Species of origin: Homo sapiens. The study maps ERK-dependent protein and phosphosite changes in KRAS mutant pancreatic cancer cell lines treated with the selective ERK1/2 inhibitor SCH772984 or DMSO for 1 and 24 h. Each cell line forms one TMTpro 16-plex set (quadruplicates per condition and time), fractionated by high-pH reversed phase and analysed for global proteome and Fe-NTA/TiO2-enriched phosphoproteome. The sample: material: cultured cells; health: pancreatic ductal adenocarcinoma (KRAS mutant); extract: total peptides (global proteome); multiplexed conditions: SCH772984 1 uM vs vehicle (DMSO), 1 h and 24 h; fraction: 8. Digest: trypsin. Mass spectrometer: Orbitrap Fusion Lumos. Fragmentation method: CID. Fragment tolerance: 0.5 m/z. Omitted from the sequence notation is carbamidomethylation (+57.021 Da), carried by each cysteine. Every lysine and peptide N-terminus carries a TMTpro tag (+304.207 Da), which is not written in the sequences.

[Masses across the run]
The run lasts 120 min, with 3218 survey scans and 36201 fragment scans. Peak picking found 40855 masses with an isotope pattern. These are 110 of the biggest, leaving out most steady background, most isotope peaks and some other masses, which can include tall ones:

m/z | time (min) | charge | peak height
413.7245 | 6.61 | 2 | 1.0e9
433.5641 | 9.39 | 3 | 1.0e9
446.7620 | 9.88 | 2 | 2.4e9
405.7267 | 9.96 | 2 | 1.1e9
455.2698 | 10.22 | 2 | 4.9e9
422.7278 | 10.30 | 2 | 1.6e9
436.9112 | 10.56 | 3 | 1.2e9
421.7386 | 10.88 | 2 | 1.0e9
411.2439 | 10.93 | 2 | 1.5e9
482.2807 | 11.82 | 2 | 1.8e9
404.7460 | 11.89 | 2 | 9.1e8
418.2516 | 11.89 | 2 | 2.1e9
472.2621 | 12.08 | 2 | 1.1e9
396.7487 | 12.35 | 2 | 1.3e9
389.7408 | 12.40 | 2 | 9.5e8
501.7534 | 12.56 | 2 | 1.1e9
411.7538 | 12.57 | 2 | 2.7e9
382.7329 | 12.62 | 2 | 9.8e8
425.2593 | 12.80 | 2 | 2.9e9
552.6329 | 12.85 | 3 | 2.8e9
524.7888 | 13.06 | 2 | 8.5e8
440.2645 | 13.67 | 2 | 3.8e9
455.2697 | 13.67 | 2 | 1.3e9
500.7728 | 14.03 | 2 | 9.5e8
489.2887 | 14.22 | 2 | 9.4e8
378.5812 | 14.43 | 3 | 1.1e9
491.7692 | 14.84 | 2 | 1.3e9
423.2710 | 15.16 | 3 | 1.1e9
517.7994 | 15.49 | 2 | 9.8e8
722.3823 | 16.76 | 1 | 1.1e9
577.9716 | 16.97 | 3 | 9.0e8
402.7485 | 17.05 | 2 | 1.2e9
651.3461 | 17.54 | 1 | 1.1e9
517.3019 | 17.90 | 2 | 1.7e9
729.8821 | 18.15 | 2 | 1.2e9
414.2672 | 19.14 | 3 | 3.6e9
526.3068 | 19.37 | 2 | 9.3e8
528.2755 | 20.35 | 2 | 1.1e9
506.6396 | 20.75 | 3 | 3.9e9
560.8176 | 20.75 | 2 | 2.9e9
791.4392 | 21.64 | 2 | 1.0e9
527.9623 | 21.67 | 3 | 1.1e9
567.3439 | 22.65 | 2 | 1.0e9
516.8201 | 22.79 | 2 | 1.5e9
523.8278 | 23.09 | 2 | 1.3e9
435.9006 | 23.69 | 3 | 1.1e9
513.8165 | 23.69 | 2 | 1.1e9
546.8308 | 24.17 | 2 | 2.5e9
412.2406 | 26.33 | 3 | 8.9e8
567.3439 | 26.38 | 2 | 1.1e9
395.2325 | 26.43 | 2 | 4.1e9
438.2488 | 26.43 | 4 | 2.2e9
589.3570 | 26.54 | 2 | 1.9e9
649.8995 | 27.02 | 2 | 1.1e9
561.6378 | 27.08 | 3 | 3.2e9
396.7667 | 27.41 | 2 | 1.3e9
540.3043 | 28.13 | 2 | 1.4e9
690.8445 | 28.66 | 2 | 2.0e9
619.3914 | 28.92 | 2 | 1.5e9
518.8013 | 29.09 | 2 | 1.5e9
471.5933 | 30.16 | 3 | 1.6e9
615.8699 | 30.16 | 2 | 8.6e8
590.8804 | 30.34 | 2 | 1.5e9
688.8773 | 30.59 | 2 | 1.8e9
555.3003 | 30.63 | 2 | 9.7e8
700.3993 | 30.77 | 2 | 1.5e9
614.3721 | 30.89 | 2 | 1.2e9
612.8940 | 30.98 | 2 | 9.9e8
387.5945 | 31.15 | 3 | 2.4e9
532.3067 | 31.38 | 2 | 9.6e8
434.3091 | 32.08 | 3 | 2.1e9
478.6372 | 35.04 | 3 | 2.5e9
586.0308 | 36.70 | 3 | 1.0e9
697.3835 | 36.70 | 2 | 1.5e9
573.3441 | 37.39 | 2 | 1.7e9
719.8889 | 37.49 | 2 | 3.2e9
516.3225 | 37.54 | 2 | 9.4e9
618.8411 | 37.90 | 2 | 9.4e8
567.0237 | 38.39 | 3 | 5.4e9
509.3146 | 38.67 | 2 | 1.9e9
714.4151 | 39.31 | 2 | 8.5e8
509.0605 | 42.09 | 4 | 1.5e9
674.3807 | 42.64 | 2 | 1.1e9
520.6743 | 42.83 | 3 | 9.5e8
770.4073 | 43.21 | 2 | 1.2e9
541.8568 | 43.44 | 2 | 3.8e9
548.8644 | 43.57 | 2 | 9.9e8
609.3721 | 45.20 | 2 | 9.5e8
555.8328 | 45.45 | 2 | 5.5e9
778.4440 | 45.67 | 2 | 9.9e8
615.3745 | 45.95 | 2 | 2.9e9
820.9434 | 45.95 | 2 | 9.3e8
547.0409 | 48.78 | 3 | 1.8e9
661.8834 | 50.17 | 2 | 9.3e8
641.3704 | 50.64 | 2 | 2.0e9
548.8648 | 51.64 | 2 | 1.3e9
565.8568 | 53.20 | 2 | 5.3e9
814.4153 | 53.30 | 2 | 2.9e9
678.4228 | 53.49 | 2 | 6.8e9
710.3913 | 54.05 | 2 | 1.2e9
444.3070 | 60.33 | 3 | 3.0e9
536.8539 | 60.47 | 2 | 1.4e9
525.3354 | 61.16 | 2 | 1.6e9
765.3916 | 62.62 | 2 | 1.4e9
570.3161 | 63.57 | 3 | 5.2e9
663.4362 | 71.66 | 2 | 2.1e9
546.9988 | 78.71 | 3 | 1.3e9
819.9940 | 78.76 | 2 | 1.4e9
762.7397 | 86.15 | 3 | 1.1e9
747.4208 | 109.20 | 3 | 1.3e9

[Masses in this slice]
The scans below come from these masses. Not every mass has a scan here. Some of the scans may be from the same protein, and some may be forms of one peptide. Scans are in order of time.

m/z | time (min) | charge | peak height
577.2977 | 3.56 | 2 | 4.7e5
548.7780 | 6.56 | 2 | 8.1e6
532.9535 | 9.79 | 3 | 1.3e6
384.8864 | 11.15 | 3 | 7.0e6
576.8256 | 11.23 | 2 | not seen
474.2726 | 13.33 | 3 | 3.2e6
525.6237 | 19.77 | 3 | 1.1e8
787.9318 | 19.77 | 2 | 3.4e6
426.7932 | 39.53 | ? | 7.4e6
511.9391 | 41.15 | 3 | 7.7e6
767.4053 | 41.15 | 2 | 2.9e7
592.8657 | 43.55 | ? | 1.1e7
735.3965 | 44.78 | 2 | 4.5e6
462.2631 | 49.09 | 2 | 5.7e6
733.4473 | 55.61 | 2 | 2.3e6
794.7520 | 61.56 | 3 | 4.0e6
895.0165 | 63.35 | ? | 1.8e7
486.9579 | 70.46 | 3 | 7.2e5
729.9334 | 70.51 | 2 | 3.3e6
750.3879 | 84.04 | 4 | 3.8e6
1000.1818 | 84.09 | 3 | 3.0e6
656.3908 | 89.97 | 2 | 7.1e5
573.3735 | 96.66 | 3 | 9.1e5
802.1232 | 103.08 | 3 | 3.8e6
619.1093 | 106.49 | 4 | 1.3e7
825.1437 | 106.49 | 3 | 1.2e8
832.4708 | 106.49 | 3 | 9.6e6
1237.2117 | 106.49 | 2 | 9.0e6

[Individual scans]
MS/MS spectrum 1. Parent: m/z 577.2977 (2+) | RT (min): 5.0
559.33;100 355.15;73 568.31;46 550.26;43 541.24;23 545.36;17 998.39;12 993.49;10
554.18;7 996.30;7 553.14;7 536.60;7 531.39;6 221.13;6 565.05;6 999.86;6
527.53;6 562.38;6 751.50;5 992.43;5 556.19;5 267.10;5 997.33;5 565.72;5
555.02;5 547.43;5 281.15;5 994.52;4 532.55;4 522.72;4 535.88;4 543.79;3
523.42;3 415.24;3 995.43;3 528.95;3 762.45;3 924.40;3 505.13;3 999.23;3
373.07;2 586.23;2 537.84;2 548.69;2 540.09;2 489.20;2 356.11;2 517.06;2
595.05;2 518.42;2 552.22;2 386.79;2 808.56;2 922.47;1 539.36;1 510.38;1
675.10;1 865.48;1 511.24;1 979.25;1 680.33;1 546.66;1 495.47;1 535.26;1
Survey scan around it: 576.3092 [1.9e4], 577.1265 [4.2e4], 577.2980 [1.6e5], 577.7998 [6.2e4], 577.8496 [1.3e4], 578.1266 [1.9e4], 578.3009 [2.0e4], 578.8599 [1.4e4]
Fragment matches: y7+ (531.39) | y10+ (762.45) | b6+ (751.50) | parent-H2O++ (568.31)
Suggested sequence: SSGSGAGGGGR
Confidence: fairly high
Protein: Putative RNA-binding protein 15B (RBM15B, Q8NDT2)

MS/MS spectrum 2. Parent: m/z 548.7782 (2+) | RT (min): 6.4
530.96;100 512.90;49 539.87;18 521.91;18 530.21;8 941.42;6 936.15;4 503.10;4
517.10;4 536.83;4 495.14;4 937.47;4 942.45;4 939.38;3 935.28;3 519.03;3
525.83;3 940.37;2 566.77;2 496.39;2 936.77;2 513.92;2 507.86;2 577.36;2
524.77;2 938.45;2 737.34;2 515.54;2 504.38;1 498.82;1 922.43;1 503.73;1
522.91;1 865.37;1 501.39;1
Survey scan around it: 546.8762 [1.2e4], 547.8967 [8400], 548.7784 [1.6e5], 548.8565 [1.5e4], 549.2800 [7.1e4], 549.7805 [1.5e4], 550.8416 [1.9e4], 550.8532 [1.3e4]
Fragment matches: parent-H2O++ (539.87)
Suggested sequence: SGQCQGR
Confidence: fairly high
Protein: Agrin (AGRN, O00468)

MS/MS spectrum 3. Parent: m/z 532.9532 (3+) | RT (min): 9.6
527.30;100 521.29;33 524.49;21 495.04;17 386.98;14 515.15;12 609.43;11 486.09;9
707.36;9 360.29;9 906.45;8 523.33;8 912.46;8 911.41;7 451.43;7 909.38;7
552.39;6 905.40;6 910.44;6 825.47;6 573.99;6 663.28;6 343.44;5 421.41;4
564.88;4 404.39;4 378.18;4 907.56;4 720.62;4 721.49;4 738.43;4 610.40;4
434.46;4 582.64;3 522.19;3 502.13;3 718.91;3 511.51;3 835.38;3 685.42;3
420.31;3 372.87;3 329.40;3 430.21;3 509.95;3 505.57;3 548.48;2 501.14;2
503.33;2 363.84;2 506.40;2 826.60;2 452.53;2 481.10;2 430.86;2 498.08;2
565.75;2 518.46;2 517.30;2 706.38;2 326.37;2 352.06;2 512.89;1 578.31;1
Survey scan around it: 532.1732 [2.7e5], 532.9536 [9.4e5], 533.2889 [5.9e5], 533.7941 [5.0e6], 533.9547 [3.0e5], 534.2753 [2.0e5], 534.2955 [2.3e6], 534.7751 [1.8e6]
Fragment matches: y1+ (451.43) | y2+ (552.39) | y3+ (609.43) | y4+ (738.43) | y5+ (825.47) | y6+ (912.46) | b3+ (685.42) | b4++ (386.98) | b5++ (430.21) | b6++ (495.04) | b7++ (523.33) | b6-H2O++ or b6-NH3++ (486.09) | parent-H2O+++ (527.30) | y1+ isotope (452.53) | y3+ isotope (610.40) | y5+ isotope (826.60)
Suggested sequence: ENHSSEGTK
Confidence: high
Protein: Putative RNA-binding protein 15B (RBM15B, Q8NDT2)

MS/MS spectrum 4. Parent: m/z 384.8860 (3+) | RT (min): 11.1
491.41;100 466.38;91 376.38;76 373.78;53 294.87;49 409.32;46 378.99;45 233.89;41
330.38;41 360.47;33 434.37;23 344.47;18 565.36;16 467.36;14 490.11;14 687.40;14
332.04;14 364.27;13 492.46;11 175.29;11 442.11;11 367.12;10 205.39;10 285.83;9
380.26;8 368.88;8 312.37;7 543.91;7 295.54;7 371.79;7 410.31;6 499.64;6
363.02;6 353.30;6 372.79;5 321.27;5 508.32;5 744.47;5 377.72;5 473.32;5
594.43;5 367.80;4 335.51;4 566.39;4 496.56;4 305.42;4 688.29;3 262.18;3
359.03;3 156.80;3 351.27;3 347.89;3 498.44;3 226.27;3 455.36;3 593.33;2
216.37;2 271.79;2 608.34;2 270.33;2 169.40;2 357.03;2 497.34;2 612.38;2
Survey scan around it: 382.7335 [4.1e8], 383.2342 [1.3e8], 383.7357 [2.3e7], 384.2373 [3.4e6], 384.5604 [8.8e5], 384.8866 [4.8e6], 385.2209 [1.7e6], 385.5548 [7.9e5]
Fragment matches: y1+ (175.29) | y2+ (312.37) | y3+ (409.32) | y3++ (205.39) | y4+ (466.38) | y4++ (233.89) | y5+ (565.36) | y6++ (332.04) | y7++ (360.47) | b1+ (434.37) | b2+ (491.41) | b3++ (294.87) | b4+ (687.40) | b4++ (344.47) | b5+ (744.47) | b7++ (490.11) | b2-H2O+ (473.32) | parent-H2O+++ (378.99) | y3+ isotope (410.31) | y4+ isotope (467.36) | b2+ isotope (492.46) | y5+ isotope (566.39) | b4+ isotope (688.29)
Suggested sequence: EGPVGPHR
Confidence: high
Protein: Zinc finger protein 687 (ZNF687, Q8N1G0)

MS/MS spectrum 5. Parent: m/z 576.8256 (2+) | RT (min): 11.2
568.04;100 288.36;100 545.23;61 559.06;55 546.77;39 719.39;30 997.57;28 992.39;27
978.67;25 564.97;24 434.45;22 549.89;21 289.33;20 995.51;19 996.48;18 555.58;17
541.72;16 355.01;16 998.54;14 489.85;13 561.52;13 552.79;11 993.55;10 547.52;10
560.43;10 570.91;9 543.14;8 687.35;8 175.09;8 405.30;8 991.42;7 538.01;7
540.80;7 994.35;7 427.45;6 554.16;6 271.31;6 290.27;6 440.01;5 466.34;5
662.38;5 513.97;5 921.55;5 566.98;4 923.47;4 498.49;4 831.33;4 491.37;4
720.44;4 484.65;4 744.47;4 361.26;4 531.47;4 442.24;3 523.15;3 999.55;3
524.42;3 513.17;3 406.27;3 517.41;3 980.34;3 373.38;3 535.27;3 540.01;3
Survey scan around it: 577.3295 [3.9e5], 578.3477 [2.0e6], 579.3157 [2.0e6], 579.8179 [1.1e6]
Same neutral mass as scan 4, in a different charge state and at about the same time. The peaks in common include that scan's b1+, b2+, b4+, b5+, b7++, y1+ and y4+.
Fragment matches: y1+ (175.09) | y4+ (466.34) | y6+ (662.38) | y7+ (719.39) | b1+ (434.45) | b2+ (491.37) | b4+ (687.35) | b5+ (744.47) | b7+ (978.67) | b7++ (489.85) | a3+ (560.43) | parent-H2O++ (568.04) | y7+ isotope (720.44)
Suggested sequence: EGPVGPHR
Confidence: high
Protein: Zinc finger protein 687 (ZNF687, Q8N1G0)

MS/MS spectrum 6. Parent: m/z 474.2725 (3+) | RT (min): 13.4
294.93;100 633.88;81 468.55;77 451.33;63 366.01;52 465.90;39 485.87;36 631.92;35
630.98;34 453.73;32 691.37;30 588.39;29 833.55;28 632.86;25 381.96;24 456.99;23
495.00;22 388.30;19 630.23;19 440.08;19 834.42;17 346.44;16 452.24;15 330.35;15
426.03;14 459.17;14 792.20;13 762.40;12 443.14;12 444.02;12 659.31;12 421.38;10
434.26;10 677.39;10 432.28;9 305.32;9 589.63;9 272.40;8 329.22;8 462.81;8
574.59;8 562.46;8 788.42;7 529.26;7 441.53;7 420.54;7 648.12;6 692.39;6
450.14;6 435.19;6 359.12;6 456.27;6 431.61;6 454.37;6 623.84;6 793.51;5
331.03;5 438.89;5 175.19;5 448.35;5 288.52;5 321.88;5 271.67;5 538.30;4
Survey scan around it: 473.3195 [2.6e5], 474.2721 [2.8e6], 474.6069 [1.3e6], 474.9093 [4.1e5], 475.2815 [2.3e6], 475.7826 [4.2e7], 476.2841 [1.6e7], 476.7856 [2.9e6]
Fragment matches: y1+ (451.33) | y2+ (588.39) | y2++ (294.93) | y3+ (659.31) | y4++ (366.01) | b1+ (434.26) | b2+ (562.46) | b3+ (691.37) | b4+ (762.40) | b4++ (381.96) | b5+ (833.55) | b6++ (485.87) | y5-H2O++ (421.38) | y3++ or y6+++ (330.35) | parent-H2O+++ (468.55) | y1+ isotope (452.24) | b3+ isotope (692.39) | b5+ isotope (834.42)
Suggested sequence: EQEAAHK
Confidence: high
Protein: Ras GTPase-activating-like protein IQGAP3 (IQGAP3, Q86VI3)

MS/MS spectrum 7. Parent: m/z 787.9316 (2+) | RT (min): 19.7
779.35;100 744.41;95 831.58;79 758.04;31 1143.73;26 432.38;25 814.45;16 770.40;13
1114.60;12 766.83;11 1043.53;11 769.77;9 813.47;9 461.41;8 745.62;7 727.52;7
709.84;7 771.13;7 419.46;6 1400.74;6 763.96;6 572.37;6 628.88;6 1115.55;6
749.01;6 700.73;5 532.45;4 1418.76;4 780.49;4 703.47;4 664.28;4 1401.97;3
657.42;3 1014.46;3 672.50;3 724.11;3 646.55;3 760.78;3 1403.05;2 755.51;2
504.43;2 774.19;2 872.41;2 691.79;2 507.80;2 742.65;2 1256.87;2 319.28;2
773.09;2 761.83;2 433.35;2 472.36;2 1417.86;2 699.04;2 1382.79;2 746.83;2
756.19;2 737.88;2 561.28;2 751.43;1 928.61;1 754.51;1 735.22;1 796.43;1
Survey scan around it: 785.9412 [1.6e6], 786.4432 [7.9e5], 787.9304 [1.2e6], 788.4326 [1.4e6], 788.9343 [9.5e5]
Fragment matches: y3+ (319.28) | y4+ (432.38) | y7+ (703.47) | y8+ (831.58) | y10+ (1043.53) | y11+ (1114.60) | b1+ (461.41) | b2+ (532.45) | b4+ (744.41) | b5+ (872.41) | b7+ (1014.46) | b8+ (1143.73) | b11+ (1400.74) | y8-H2O+ (813.47) | y8-NH3+ (814.45) | b4-NH3+ (727.52) | a2+ (504.43) | parent-H2O++ (779.35) | y11+ isotope (1115.55)
Suggested sequence: RAPDQAAEIGSR
Confidence: high
Protein: Mitochondrial import inner membrane translocase subunit TIM50 (TIMM50, Q3ZCQ8)

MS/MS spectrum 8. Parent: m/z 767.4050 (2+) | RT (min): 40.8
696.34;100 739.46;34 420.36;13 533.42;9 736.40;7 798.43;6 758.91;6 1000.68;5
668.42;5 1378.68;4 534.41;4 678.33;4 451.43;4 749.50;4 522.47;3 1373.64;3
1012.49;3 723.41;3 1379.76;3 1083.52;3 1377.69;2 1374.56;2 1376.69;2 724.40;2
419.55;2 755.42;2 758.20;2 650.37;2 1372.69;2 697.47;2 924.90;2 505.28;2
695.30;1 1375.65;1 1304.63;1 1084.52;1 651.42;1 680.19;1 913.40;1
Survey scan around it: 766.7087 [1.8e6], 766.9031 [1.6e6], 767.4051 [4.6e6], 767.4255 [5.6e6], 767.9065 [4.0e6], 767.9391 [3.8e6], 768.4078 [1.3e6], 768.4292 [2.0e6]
Fragment matches: y1+ (451.43) | y2+ (522.47) | y4+ (798.43) | y6+ (1000.68) | b2+ (534.41) | b4+ (736.40) | b6+ (1012.49) | b7+ (1083.52) | b7+ isotope (1084.52)
Suggested sequence: NDSDFEAK
Confidence: fairly high
Protein: Ubiquitin-associated protein 2 (UBAP2, Q5T6F2)

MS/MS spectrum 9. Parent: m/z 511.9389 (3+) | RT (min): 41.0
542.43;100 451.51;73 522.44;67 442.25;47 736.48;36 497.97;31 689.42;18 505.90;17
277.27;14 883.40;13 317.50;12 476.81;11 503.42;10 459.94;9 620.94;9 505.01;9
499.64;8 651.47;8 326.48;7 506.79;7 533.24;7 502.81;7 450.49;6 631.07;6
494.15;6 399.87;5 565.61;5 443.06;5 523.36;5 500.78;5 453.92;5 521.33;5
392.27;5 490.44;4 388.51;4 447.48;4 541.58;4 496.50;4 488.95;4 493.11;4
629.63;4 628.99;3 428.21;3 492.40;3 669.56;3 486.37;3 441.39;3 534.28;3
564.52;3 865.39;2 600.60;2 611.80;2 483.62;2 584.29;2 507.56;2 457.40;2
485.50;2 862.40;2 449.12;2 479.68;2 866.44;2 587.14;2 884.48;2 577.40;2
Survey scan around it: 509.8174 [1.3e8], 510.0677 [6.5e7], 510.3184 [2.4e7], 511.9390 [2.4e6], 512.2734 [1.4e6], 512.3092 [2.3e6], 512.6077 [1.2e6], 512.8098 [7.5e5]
Same neutral mass as scan 8, at another charge and at about the same time. The peaks in common include that scan's b4+, y1+ and y2+.
Fragment matches: y1+ (451.51) | y2+ (522.44) | y3+ (651.47) | b4+ (736.48) | b5+ (883.40) | b5++ (442.25) | b7++ (542.43) | b6-H2O++ (497.97) | y2+ isotope (523.36) | b5+ isotope (884.48)
Suggested sequence: NDSDFEAK
Confidence: high
Protein: Ubiquitin-associated protein 2 (UBAP2, Q5T6F2)

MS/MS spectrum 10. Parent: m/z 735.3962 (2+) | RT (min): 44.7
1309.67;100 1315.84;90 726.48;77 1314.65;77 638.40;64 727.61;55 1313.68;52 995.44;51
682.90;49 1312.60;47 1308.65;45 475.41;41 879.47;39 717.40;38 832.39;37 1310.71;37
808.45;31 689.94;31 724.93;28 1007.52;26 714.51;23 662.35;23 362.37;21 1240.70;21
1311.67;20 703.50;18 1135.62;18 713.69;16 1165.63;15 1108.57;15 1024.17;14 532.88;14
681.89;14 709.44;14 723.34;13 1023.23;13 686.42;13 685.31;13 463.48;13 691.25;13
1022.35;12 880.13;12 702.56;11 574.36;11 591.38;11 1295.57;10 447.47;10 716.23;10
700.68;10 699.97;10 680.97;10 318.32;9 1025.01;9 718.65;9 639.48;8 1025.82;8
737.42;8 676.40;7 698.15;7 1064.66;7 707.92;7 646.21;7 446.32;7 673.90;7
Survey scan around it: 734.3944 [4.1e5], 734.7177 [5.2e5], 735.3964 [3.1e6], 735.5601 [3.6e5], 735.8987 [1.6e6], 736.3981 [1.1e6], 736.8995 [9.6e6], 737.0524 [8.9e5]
Fragment matches: y5+ (591.38) | y6+ (662.35) | y8+ (832.39) | y9+ (995.44) | y10+ (1108.57) | b1+ (362.37) | b2+ (475.41) | b3+ (638.40) | b4+ (737.42) | b5+ (808.45) | b6+ (879.47) | b7+ (1007.52) | b8+ (1064.66) | b9+ (1135.62) | b10+ (1295.57) | y4-NH3+ (446.32) | a4+ (709.44) | parent-H2O++ (726.48) | b3+ isotope (639.48)
Suggested sequence: GLYVAAQGACR
Confidence: high
Protein: Agrin (AGRN, O00468)

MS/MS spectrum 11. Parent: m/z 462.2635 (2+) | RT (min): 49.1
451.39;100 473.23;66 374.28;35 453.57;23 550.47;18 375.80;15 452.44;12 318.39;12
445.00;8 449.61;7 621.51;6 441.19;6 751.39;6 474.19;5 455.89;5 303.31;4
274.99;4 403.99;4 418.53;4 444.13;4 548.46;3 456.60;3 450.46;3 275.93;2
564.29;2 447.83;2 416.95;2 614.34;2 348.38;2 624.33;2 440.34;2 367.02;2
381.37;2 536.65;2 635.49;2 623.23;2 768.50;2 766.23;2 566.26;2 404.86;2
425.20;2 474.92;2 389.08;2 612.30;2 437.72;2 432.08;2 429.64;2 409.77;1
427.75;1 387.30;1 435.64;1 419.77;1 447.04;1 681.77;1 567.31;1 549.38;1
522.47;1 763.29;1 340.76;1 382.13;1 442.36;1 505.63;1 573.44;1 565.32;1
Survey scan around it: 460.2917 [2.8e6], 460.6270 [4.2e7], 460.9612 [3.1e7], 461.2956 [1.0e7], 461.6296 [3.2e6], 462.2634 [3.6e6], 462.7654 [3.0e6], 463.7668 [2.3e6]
Fragment matches: no assignments
Suggested sequence: no peptide assigned

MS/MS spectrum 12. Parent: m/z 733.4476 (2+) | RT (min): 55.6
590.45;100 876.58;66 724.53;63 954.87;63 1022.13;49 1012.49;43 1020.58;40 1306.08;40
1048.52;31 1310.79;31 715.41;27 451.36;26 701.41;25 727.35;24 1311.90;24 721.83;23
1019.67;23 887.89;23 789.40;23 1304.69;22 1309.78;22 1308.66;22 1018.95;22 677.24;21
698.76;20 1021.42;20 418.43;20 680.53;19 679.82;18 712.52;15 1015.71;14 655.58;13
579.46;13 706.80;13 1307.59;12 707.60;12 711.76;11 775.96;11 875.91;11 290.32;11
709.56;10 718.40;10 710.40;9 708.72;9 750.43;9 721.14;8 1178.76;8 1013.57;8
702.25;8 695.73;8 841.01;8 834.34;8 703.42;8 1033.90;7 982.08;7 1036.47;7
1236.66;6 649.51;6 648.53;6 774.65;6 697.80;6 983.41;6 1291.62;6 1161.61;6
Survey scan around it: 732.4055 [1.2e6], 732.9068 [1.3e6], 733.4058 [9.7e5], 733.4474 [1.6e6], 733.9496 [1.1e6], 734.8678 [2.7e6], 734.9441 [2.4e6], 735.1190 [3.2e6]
Fragment matches: y1+ (451.36) | y2+ (579.46) | y4+ (789.40) | y5+ (876.58) | y7+ (1048.52) | b1+ (418.43) | b3+ (590.45) | b4+ (677.24) | b5+ (774.65) | b7+ (1015.71) | a4+ (649.51) | parent-H2O++ (724.53)
Suggested sequence: LGDSPIQK
Confidence: high
Protein: Baculoviral IAP repeat-containing protein 2 (BIRC2, Q13490)

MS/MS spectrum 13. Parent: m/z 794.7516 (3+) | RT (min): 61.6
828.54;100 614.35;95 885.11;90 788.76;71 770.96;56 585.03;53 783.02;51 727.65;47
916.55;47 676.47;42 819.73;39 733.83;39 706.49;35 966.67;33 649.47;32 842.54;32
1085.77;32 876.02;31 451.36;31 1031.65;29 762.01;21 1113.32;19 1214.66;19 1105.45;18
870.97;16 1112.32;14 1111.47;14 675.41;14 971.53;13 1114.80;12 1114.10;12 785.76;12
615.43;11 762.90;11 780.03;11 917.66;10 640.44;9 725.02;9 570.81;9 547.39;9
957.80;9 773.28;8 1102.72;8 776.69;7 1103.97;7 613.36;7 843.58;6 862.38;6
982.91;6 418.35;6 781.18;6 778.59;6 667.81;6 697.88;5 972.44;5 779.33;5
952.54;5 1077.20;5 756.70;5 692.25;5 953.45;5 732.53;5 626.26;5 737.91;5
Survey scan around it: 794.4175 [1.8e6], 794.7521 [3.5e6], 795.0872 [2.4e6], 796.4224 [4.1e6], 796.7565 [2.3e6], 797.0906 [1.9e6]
Fragment matches: y1+ (451.36) | y2+ (614.35) | y3+ (727.65) | y4+ (842.54) | y5+ (971.53) | y6+ (1085.77) | y7+ (1214.66) | y8++ (676.47) | y9++ (733.83) | b1+ (418.35) | b2+ (547.39) | b3+ (675.41) | b5+ (916.55) | b6+ (1031.65) | b7++ (585.03) | b8++ (649.47) | b9++ (706.49) | b10++ (770.96) | b11++ (828.54) | b12++ (885.11) | b13++ (966.67) | y9-H2O++ (725.02) | b8-H2O++ (640.44) | b10-H2O++ (762.01) | b12-H2O++ (876.02) | parent-H2O+++ (788.76) | y2+ isotope (615.43) | y4+ isotope (843.58) | b5+ isotope (917.66) | y5+ isotope (972.44)
Suggested sequence: IEQLQN[Deamidated]HENEDIYK
Confidence: fairly high
Protein: Importin subunit alpha-3 (KPNA4, O00629)

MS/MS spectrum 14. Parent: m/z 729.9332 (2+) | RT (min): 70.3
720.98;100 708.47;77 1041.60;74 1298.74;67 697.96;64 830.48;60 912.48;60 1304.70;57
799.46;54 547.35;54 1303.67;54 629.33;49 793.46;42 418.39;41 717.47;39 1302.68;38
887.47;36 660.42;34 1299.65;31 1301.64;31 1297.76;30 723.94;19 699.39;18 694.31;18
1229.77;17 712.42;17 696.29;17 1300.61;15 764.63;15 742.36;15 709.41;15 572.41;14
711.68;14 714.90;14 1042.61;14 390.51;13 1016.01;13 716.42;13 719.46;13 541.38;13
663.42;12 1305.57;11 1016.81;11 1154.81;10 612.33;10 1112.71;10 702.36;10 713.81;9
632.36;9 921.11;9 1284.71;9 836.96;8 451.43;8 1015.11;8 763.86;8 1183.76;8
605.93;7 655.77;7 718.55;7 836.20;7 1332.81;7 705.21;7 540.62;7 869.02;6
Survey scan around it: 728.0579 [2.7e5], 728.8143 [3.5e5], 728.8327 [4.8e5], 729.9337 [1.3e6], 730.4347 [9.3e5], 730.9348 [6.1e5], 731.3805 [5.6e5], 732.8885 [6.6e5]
Fragment matches: y6+ (572.41) | y7+ (629.33) | y8+ (742.36) | y9+ (799.46) | y10+ (912.48) | y11+ (1041.60) | b1+ (418.39) | b2+ (547.35) | b3+ (660.42) | b4+ (717.47) | b5+ (830.48) | b6+ (887.47) | b9+ (1112.71) | b10+ (1183.76) | b11+ (1284.71) | y7-NH3+ (612.33) | b4-H2O+ (699.39) | a3+ (632.36) | parent-H2O++ (720.98) | b4+ isotope (718.55) | y11+ isotope (1042.61)
Suggested sequence: LELGIGPGAATR
Confidence: high
Protein: Agrin (AGRN, O00468)

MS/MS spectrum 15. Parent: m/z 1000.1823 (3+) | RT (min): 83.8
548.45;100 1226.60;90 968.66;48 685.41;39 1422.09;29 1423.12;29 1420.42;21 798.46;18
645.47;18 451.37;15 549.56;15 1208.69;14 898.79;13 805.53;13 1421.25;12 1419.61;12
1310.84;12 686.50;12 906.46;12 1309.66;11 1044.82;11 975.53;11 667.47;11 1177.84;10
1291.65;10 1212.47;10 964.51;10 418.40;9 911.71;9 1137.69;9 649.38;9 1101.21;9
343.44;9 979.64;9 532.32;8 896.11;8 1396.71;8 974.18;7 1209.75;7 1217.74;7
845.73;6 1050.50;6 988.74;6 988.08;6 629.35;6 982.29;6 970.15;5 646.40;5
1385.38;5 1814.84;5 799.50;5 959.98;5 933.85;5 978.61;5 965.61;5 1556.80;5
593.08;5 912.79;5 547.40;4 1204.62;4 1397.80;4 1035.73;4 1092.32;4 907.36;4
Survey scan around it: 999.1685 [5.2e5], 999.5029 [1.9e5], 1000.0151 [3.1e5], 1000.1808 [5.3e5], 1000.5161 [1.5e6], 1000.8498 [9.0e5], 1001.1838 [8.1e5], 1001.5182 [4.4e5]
Fragment matches: y1+ (451.37) | y2+ (548.45) | y3+ (685.41) | y3++ (343.44) | y4+ (798.46) | y5+ (911.71) | y7++ (593.08) | y11++ (845.73) | y12++ (896.11) | y18++ (1177.84) | b1+ (418.40) | b2+ (532.32) | b3+ (645.47) | b4+ (805.53) | b5+ (906.46) | b7+ (1050.50) | b8+ (1137.69) | b9+ (1208.69) | b10+ (1309.66) | b11+ (1396.71) | b12+ (1556.80) | b14+ (1814.84) | b15++ (988.08) | b16++ (1044.82) | b17++ (1101.21) | y3-H2O+ (667.47) | b16-H2O++ (1035.73) | y2+ isotope (549.56) | y3+ isotope (686.50) | y4+ isotope (799.50) | b5+ isotope (907.36) | y5+ isotope (912.79) | b9+ isotope (1209.75) | b10+ isotope (1310.84) | b11+ isotope (1397.80)
Suggested sequence: LNICTSGSATSCEECLLIHPK
Confidence: high
Protein: Integrin beta-5 (ITGB5, P18084)

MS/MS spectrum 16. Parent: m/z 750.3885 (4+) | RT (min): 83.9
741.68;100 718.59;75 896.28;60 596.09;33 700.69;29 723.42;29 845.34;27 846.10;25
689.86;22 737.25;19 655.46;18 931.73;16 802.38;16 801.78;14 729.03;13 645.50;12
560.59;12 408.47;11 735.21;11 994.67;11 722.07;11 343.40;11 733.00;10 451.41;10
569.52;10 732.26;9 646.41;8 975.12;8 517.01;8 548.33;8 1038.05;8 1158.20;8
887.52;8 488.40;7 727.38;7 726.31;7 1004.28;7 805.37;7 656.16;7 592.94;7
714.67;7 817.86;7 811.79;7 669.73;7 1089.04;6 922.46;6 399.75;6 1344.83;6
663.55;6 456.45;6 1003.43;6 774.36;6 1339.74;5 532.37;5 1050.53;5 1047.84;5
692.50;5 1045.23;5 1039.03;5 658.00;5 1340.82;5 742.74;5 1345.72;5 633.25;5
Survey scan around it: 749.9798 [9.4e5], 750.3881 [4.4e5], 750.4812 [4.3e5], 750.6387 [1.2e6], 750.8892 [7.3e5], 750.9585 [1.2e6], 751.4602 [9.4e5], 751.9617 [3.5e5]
Same neutral mass as scan 15, in a different charge state and at about the same time. Shared peaks include that scan's b4+, b7+, y1+, y2+, y3++, y7++, y11++ and y12++.
Fragment matches: y1+ (451.41) | y2+ (548.33) | y3++ (343.40) | y4++ (399.75) | y5++ (456.45) | y7++ (592.94) | y9++ (722.07) | y10++ (802.38) | y11++ (845.34) | y12++ (896.28) | y13++ (931.73) | y14++ (975.12) | y15++ (1003.43) | y17+++ (732.26) | b2+ (532.37) | b3+ (645.50) | b4+ (805.37) | b7+ (1050.53) | b8++ (569.52) | b10++ (655.46) | y15-H2O++ (994.67) | y16-H2O++ (1038.05) | b11-H2O++ (689.86)
Suggested sequence: LNICTSGSATSCEECLLIHPK
Confidence: high
Protein: Integrin beta-5 (ITGB5, P18084)

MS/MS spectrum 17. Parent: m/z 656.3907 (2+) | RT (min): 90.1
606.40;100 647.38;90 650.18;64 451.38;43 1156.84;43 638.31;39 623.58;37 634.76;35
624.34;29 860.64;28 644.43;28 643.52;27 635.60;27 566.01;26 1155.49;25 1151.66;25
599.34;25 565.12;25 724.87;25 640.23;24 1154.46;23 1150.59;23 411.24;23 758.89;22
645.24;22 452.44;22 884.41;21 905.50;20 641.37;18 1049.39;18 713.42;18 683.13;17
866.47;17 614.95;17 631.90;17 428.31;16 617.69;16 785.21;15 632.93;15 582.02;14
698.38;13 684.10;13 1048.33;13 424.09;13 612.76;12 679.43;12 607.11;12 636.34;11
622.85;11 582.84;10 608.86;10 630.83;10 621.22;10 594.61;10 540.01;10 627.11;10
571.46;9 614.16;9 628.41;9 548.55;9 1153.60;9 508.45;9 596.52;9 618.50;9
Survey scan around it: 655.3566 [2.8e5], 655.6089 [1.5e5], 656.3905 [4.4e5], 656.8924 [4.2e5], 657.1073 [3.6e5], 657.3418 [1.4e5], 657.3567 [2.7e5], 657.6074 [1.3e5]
Fragment matches: y4+ (428.31) | y7+ (713.42) | y8+ (860.64) | b2+ (599.34) | b3+ (698.38) | b5+ (884.41) | b5-H2O+ (866.47) | a2+ (571.46) | parent-H2O++ (647.38)
Suggested sequence: FFVSVPGVR
Confidence: medium
Protein: Zinc finger protein 669 (ZNF669, Q96BR6), if the peptide is right

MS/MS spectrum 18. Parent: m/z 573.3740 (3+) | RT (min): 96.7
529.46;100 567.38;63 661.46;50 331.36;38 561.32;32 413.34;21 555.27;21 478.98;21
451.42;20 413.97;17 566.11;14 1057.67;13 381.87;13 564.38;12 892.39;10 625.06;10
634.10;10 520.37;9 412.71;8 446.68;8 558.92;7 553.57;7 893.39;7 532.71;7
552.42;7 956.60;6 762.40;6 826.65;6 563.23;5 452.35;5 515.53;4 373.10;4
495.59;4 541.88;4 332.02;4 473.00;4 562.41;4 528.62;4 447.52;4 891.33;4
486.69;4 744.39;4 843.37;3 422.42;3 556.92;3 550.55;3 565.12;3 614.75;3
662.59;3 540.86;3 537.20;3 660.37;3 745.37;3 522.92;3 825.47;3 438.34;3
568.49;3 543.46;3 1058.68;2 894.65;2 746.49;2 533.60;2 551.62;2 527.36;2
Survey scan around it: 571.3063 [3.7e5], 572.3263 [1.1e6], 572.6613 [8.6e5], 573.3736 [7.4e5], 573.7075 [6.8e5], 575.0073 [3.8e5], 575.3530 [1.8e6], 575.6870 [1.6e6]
Fragment matches: y1+ (451.42) | y2+ (564.38) | y3+ (661.46) | y3++ (331.36) | y4++ (381.87) | y5++ (438.34) | y7++ (543.46) | b6+ (956.60) | b6++ (478.98) | b7+ (1057.67) | b7++ (529.46) | b5-H2O++ (413.34) | b7-H2O++ (520.37) | parent-H2O+++ (567.38) | y1+ isotope (452.35) | y3+ isotope (662.59) | b7+ isotope (1058.68)
Suggested sequence: INTPLLTPLK
Confidence: high
Protein: Ubiquitin carboxyl-terminal hydrolase 1 (USP1, O94782)

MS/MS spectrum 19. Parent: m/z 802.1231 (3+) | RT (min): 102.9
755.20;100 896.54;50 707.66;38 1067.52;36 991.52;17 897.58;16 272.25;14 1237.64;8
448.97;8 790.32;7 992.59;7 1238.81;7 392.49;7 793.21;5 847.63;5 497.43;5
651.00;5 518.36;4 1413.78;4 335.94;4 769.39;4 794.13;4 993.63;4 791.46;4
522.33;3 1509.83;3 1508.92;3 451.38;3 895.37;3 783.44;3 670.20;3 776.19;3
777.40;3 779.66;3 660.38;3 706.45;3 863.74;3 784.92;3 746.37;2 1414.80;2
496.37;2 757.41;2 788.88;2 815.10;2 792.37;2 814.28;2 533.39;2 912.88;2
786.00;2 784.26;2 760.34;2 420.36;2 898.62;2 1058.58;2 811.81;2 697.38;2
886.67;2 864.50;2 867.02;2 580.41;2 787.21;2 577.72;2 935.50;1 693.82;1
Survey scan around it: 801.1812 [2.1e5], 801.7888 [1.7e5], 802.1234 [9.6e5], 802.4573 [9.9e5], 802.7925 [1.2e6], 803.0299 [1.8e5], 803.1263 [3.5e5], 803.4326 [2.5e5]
Fragment matches: y2+ (272.25) | y7+ (793.21) | y9+ (991.52) | y9++ (496.37) | y13++ (706.45) | y14+ (1508.92) | y14++ (755.20) | b2+ (533.39) | b3+ (670.20) | b3++ (335.94) | b4+ (783.44) | b5+ (896.54) | b5++ (448.97) | b6++ (497.43) | b9++ (651.00) | b10+ (1413.78) | b10++ (707.66) | b17++ (1067.52) | b4+ isotope (784.26) | b5+ isotope (897.58) | y9+ isotope (992.59) | b10+ isotope (1414.80) | y14+ isotope (1509.83)
Suggested sequence: DLHILPPPLIPTPPPDDPR
Confidence: high
Protein: Sorting nexin-15 (SNX15, Q9NRS6)

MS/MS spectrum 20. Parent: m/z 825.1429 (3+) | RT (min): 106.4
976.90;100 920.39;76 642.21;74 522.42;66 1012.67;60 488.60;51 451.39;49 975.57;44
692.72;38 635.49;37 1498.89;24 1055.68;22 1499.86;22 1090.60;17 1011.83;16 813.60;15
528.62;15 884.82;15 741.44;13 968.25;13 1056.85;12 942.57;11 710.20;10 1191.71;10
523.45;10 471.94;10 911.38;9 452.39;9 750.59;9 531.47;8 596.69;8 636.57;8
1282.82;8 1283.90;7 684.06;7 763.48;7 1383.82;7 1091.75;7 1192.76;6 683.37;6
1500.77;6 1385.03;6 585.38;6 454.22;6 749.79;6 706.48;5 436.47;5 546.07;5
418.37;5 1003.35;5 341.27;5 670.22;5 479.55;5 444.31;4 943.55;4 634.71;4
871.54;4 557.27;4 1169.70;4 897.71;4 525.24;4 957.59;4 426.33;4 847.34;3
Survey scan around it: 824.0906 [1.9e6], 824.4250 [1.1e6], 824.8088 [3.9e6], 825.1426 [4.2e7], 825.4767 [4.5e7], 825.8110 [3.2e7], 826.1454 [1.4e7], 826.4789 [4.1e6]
Fragment matches: y1+ (451.39) | y2+ (522.42) | y3+ (635.49) | y4+ (706.48) | y5+ (763.48) | y7+ (975.57) | y7++ (488.60) | y8+ (1090.60) | y8++ (546.07) | y9+ (1191.71) | y11++ (710.20) | b1+ (418.37) | b2+ (531.47) | b6+ (871.54) | b7+ (942.57) | b7++ (471.94) | b8+ (1055.68) | b8++ (528.62) | b9+ (1169.70) | b9++ (585.38) | b10+ (1282.82) | b10++ (642.21) | b11+ (1383.82) | b11++ (692.72) | b12+ (1498.89) | b15++ (884.82) | b16++ (920.39) | b17++ (976.90) | y7-H2O+ (957.59) | y1+ isotope (452.39) | y2+ isotope (523.45) | y3+ isotope (636.57) | b8+ isotope (1056.85) | y8+ isotope (1091.75) | y9+ isotope (1192.76) | b10+ isotope (1283.90) | b12+ isotope (1499.86)
Suggested sequence: LLGPDAAINLTDPDGALAK
Confidence: high
Protein: Dynactin subunit 2 (DCTN2, Q13561)

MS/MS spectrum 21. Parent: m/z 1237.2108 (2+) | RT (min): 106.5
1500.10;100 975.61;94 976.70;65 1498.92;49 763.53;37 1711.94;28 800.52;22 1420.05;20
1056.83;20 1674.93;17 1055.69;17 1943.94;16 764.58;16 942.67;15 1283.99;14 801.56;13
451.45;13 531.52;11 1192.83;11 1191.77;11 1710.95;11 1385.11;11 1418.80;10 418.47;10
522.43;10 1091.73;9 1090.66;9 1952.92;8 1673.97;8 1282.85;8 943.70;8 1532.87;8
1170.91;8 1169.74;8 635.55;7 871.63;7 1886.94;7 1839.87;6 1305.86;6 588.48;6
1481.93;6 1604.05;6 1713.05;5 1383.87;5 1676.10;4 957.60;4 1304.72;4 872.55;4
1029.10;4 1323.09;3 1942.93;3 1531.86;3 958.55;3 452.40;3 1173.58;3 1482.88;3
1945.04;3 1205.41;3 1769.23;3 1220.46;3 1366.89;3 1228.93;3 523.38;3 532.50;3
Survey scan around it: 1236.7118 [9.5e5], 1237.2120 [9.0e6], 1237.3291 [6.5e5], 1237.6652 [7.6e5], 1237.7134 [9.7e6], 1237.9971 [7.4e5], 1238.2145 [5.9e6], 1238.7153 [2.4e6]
The same neutral mass as scan 20, at another charge and at about the same time. Recurring here: that scan's b12+, y1+, y2+, y3+, y5+, y7+, y8+ and y9+.
Fragment matches: y1+ (451.45) | y2+ (522.43) | y3+ (635.55) | y5+ (763.53) | y7+ (975.61) | y8+ (1090.66) | y9+ (1191.77) | y10+ (1304.72) | y11+ (1418.80) | y12+ (1531.86) | y14+ (1673.97) | b1+ (418.47) | b2+ (531.52) | b3+ (588.48) | b5+ (800.52) | b6+ (871.63) | b7+ (942.67) | b8+ (1055.69) | b9+ (1169.74) | b10+ (1282.85) | b11+ (1383.87) | b12+ (1498.92) | b14+ (1710.95) | y7-H2O+ (957.60) | b11-NH3+ (1366.89) | b12-NH3+ (1481.93) | y1+ isotope (452.40) | y2+ isotope (523.38) | b2+ isotope (532.50) | y5+ isotope (764.58) | b5+ isotope (801.56) | b6+ isotope (872.55) | y7+ isotope (976.70) | b12-NH3+ isotope (1482.88)
Suggested sequence: LLGPDAAINLTDPDGALAK
Confidence: high
Protein: Dynactin subunit 2 (DCTN2, Q13561)

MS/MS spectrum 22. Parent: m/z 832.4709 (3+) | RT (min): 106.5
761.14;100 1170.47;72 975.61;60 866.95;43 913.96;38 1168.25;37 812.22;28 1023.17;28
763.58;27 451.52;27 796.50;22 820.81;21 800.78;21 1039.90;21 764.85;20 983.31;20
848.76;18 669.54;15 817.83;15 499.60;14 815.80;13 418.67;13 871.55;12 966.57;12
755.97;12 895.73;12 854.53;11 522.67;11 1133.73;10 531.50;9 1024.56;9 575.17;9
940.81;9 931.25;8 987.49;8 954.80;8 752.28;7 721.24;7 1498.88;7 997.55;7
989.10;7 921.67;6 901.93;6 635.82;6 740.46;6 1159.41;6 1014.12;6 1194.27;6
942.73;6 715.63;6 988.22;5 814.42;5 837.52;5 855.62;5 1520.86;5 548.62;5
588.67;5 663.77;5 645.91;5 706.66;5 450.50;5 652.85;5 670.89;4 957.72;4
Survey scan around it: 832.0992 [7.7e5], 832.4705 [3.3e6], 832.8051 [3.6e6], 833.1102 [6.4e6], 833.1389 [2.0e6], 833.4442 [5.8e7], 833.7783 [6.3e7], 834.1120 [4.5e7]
Fragment matches: no assignments
Suggested sequence: unknown

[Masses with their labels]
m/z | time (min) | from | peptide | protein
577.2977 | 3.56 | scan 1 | SSGSGAGGGGR | RBM15B
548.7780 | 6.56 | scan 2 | SGQCQGR | AGRN
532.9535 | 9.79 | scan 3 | ENHSSEGTK | RBM15B
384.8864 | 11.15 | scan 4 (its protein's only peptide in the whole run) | EGPVGPHR | ZNF687 (rests on one peptide)
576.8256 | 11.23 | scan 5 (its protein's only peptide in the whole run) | EGPVGPHR | ZNF687 (rests on one peptide)
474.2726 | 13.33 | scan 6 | EQEAAHK | IQGAP3
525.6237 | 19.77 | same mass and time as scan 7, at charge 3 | RAPDQAAEIGSR | TIMM50
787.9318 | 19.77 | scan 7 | RAPDQAAEIGSR | TIMM50
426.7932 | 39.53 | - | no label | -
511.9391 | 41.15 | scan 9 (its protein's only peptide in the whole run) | NDSDFEAK | UBAP2 (rests on one peptide)
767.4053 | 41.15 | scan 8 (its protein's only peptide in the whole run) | NDSDFEAK | UBAP2 (rests on one peptide)
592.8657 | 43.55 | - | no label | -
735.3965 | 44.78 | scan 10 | GLYVAAQGACR | AGRN
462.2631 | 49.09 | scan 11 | no label | -
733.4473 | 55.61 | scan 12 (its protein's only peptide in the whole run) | LGDSPIQK | BIRC2 (rests on one peptide)
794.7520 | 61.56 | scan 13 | IEQLQN[Deamidated]HENEDIYK | KPNA4
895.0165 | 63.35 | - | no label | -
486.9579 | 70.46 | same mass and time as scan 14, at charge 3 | LELGIGPGAATR | AGRN
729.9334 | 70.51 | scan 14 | LELGIGPGAATR | AGRN
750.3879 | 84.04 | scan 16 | LNICTSGSATSCEECLLIHPK | ITGB5
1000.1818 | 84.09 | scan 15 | LNICTSGSATSCEECLLIHPK | ITGB5
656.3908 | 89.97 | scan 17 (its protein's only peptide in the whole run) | FFVSVPGVR (uncertain) | ZNF669, if the peptide is right (rests on one peptide)
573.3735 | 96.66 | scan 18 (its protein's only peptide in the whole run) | INTPLLTPLK | USP1 (rests on one peptide)
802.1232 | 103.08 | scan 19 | DLHILPPPLIPTPPPDDPR | SNX15
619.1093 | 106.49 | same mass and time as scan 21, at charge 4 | LLGPDAAINLTDPDGALAK | DCTN2
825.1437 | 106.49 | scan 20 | LLGPDAAINLTDPDGALAK | DCTN2
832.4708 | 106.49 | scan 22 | no label | -
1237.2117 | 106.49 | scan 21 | LLGPDAAINLTDPDGALAK | DCTN2

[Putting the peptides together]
- Scans 1 and 3: 2 peptides of Putative RNA-binding protein 15B (RBM15B, Q8NDT2). These scans cover residues 85-95 and 638-646 of its 890 residues.
- Scans 2, 10 and 14: 3 peptides of Agrin (AGRN, O00468). These scans cover residues 386-392, 741-751 and 1530-1541 of its 2068 residues.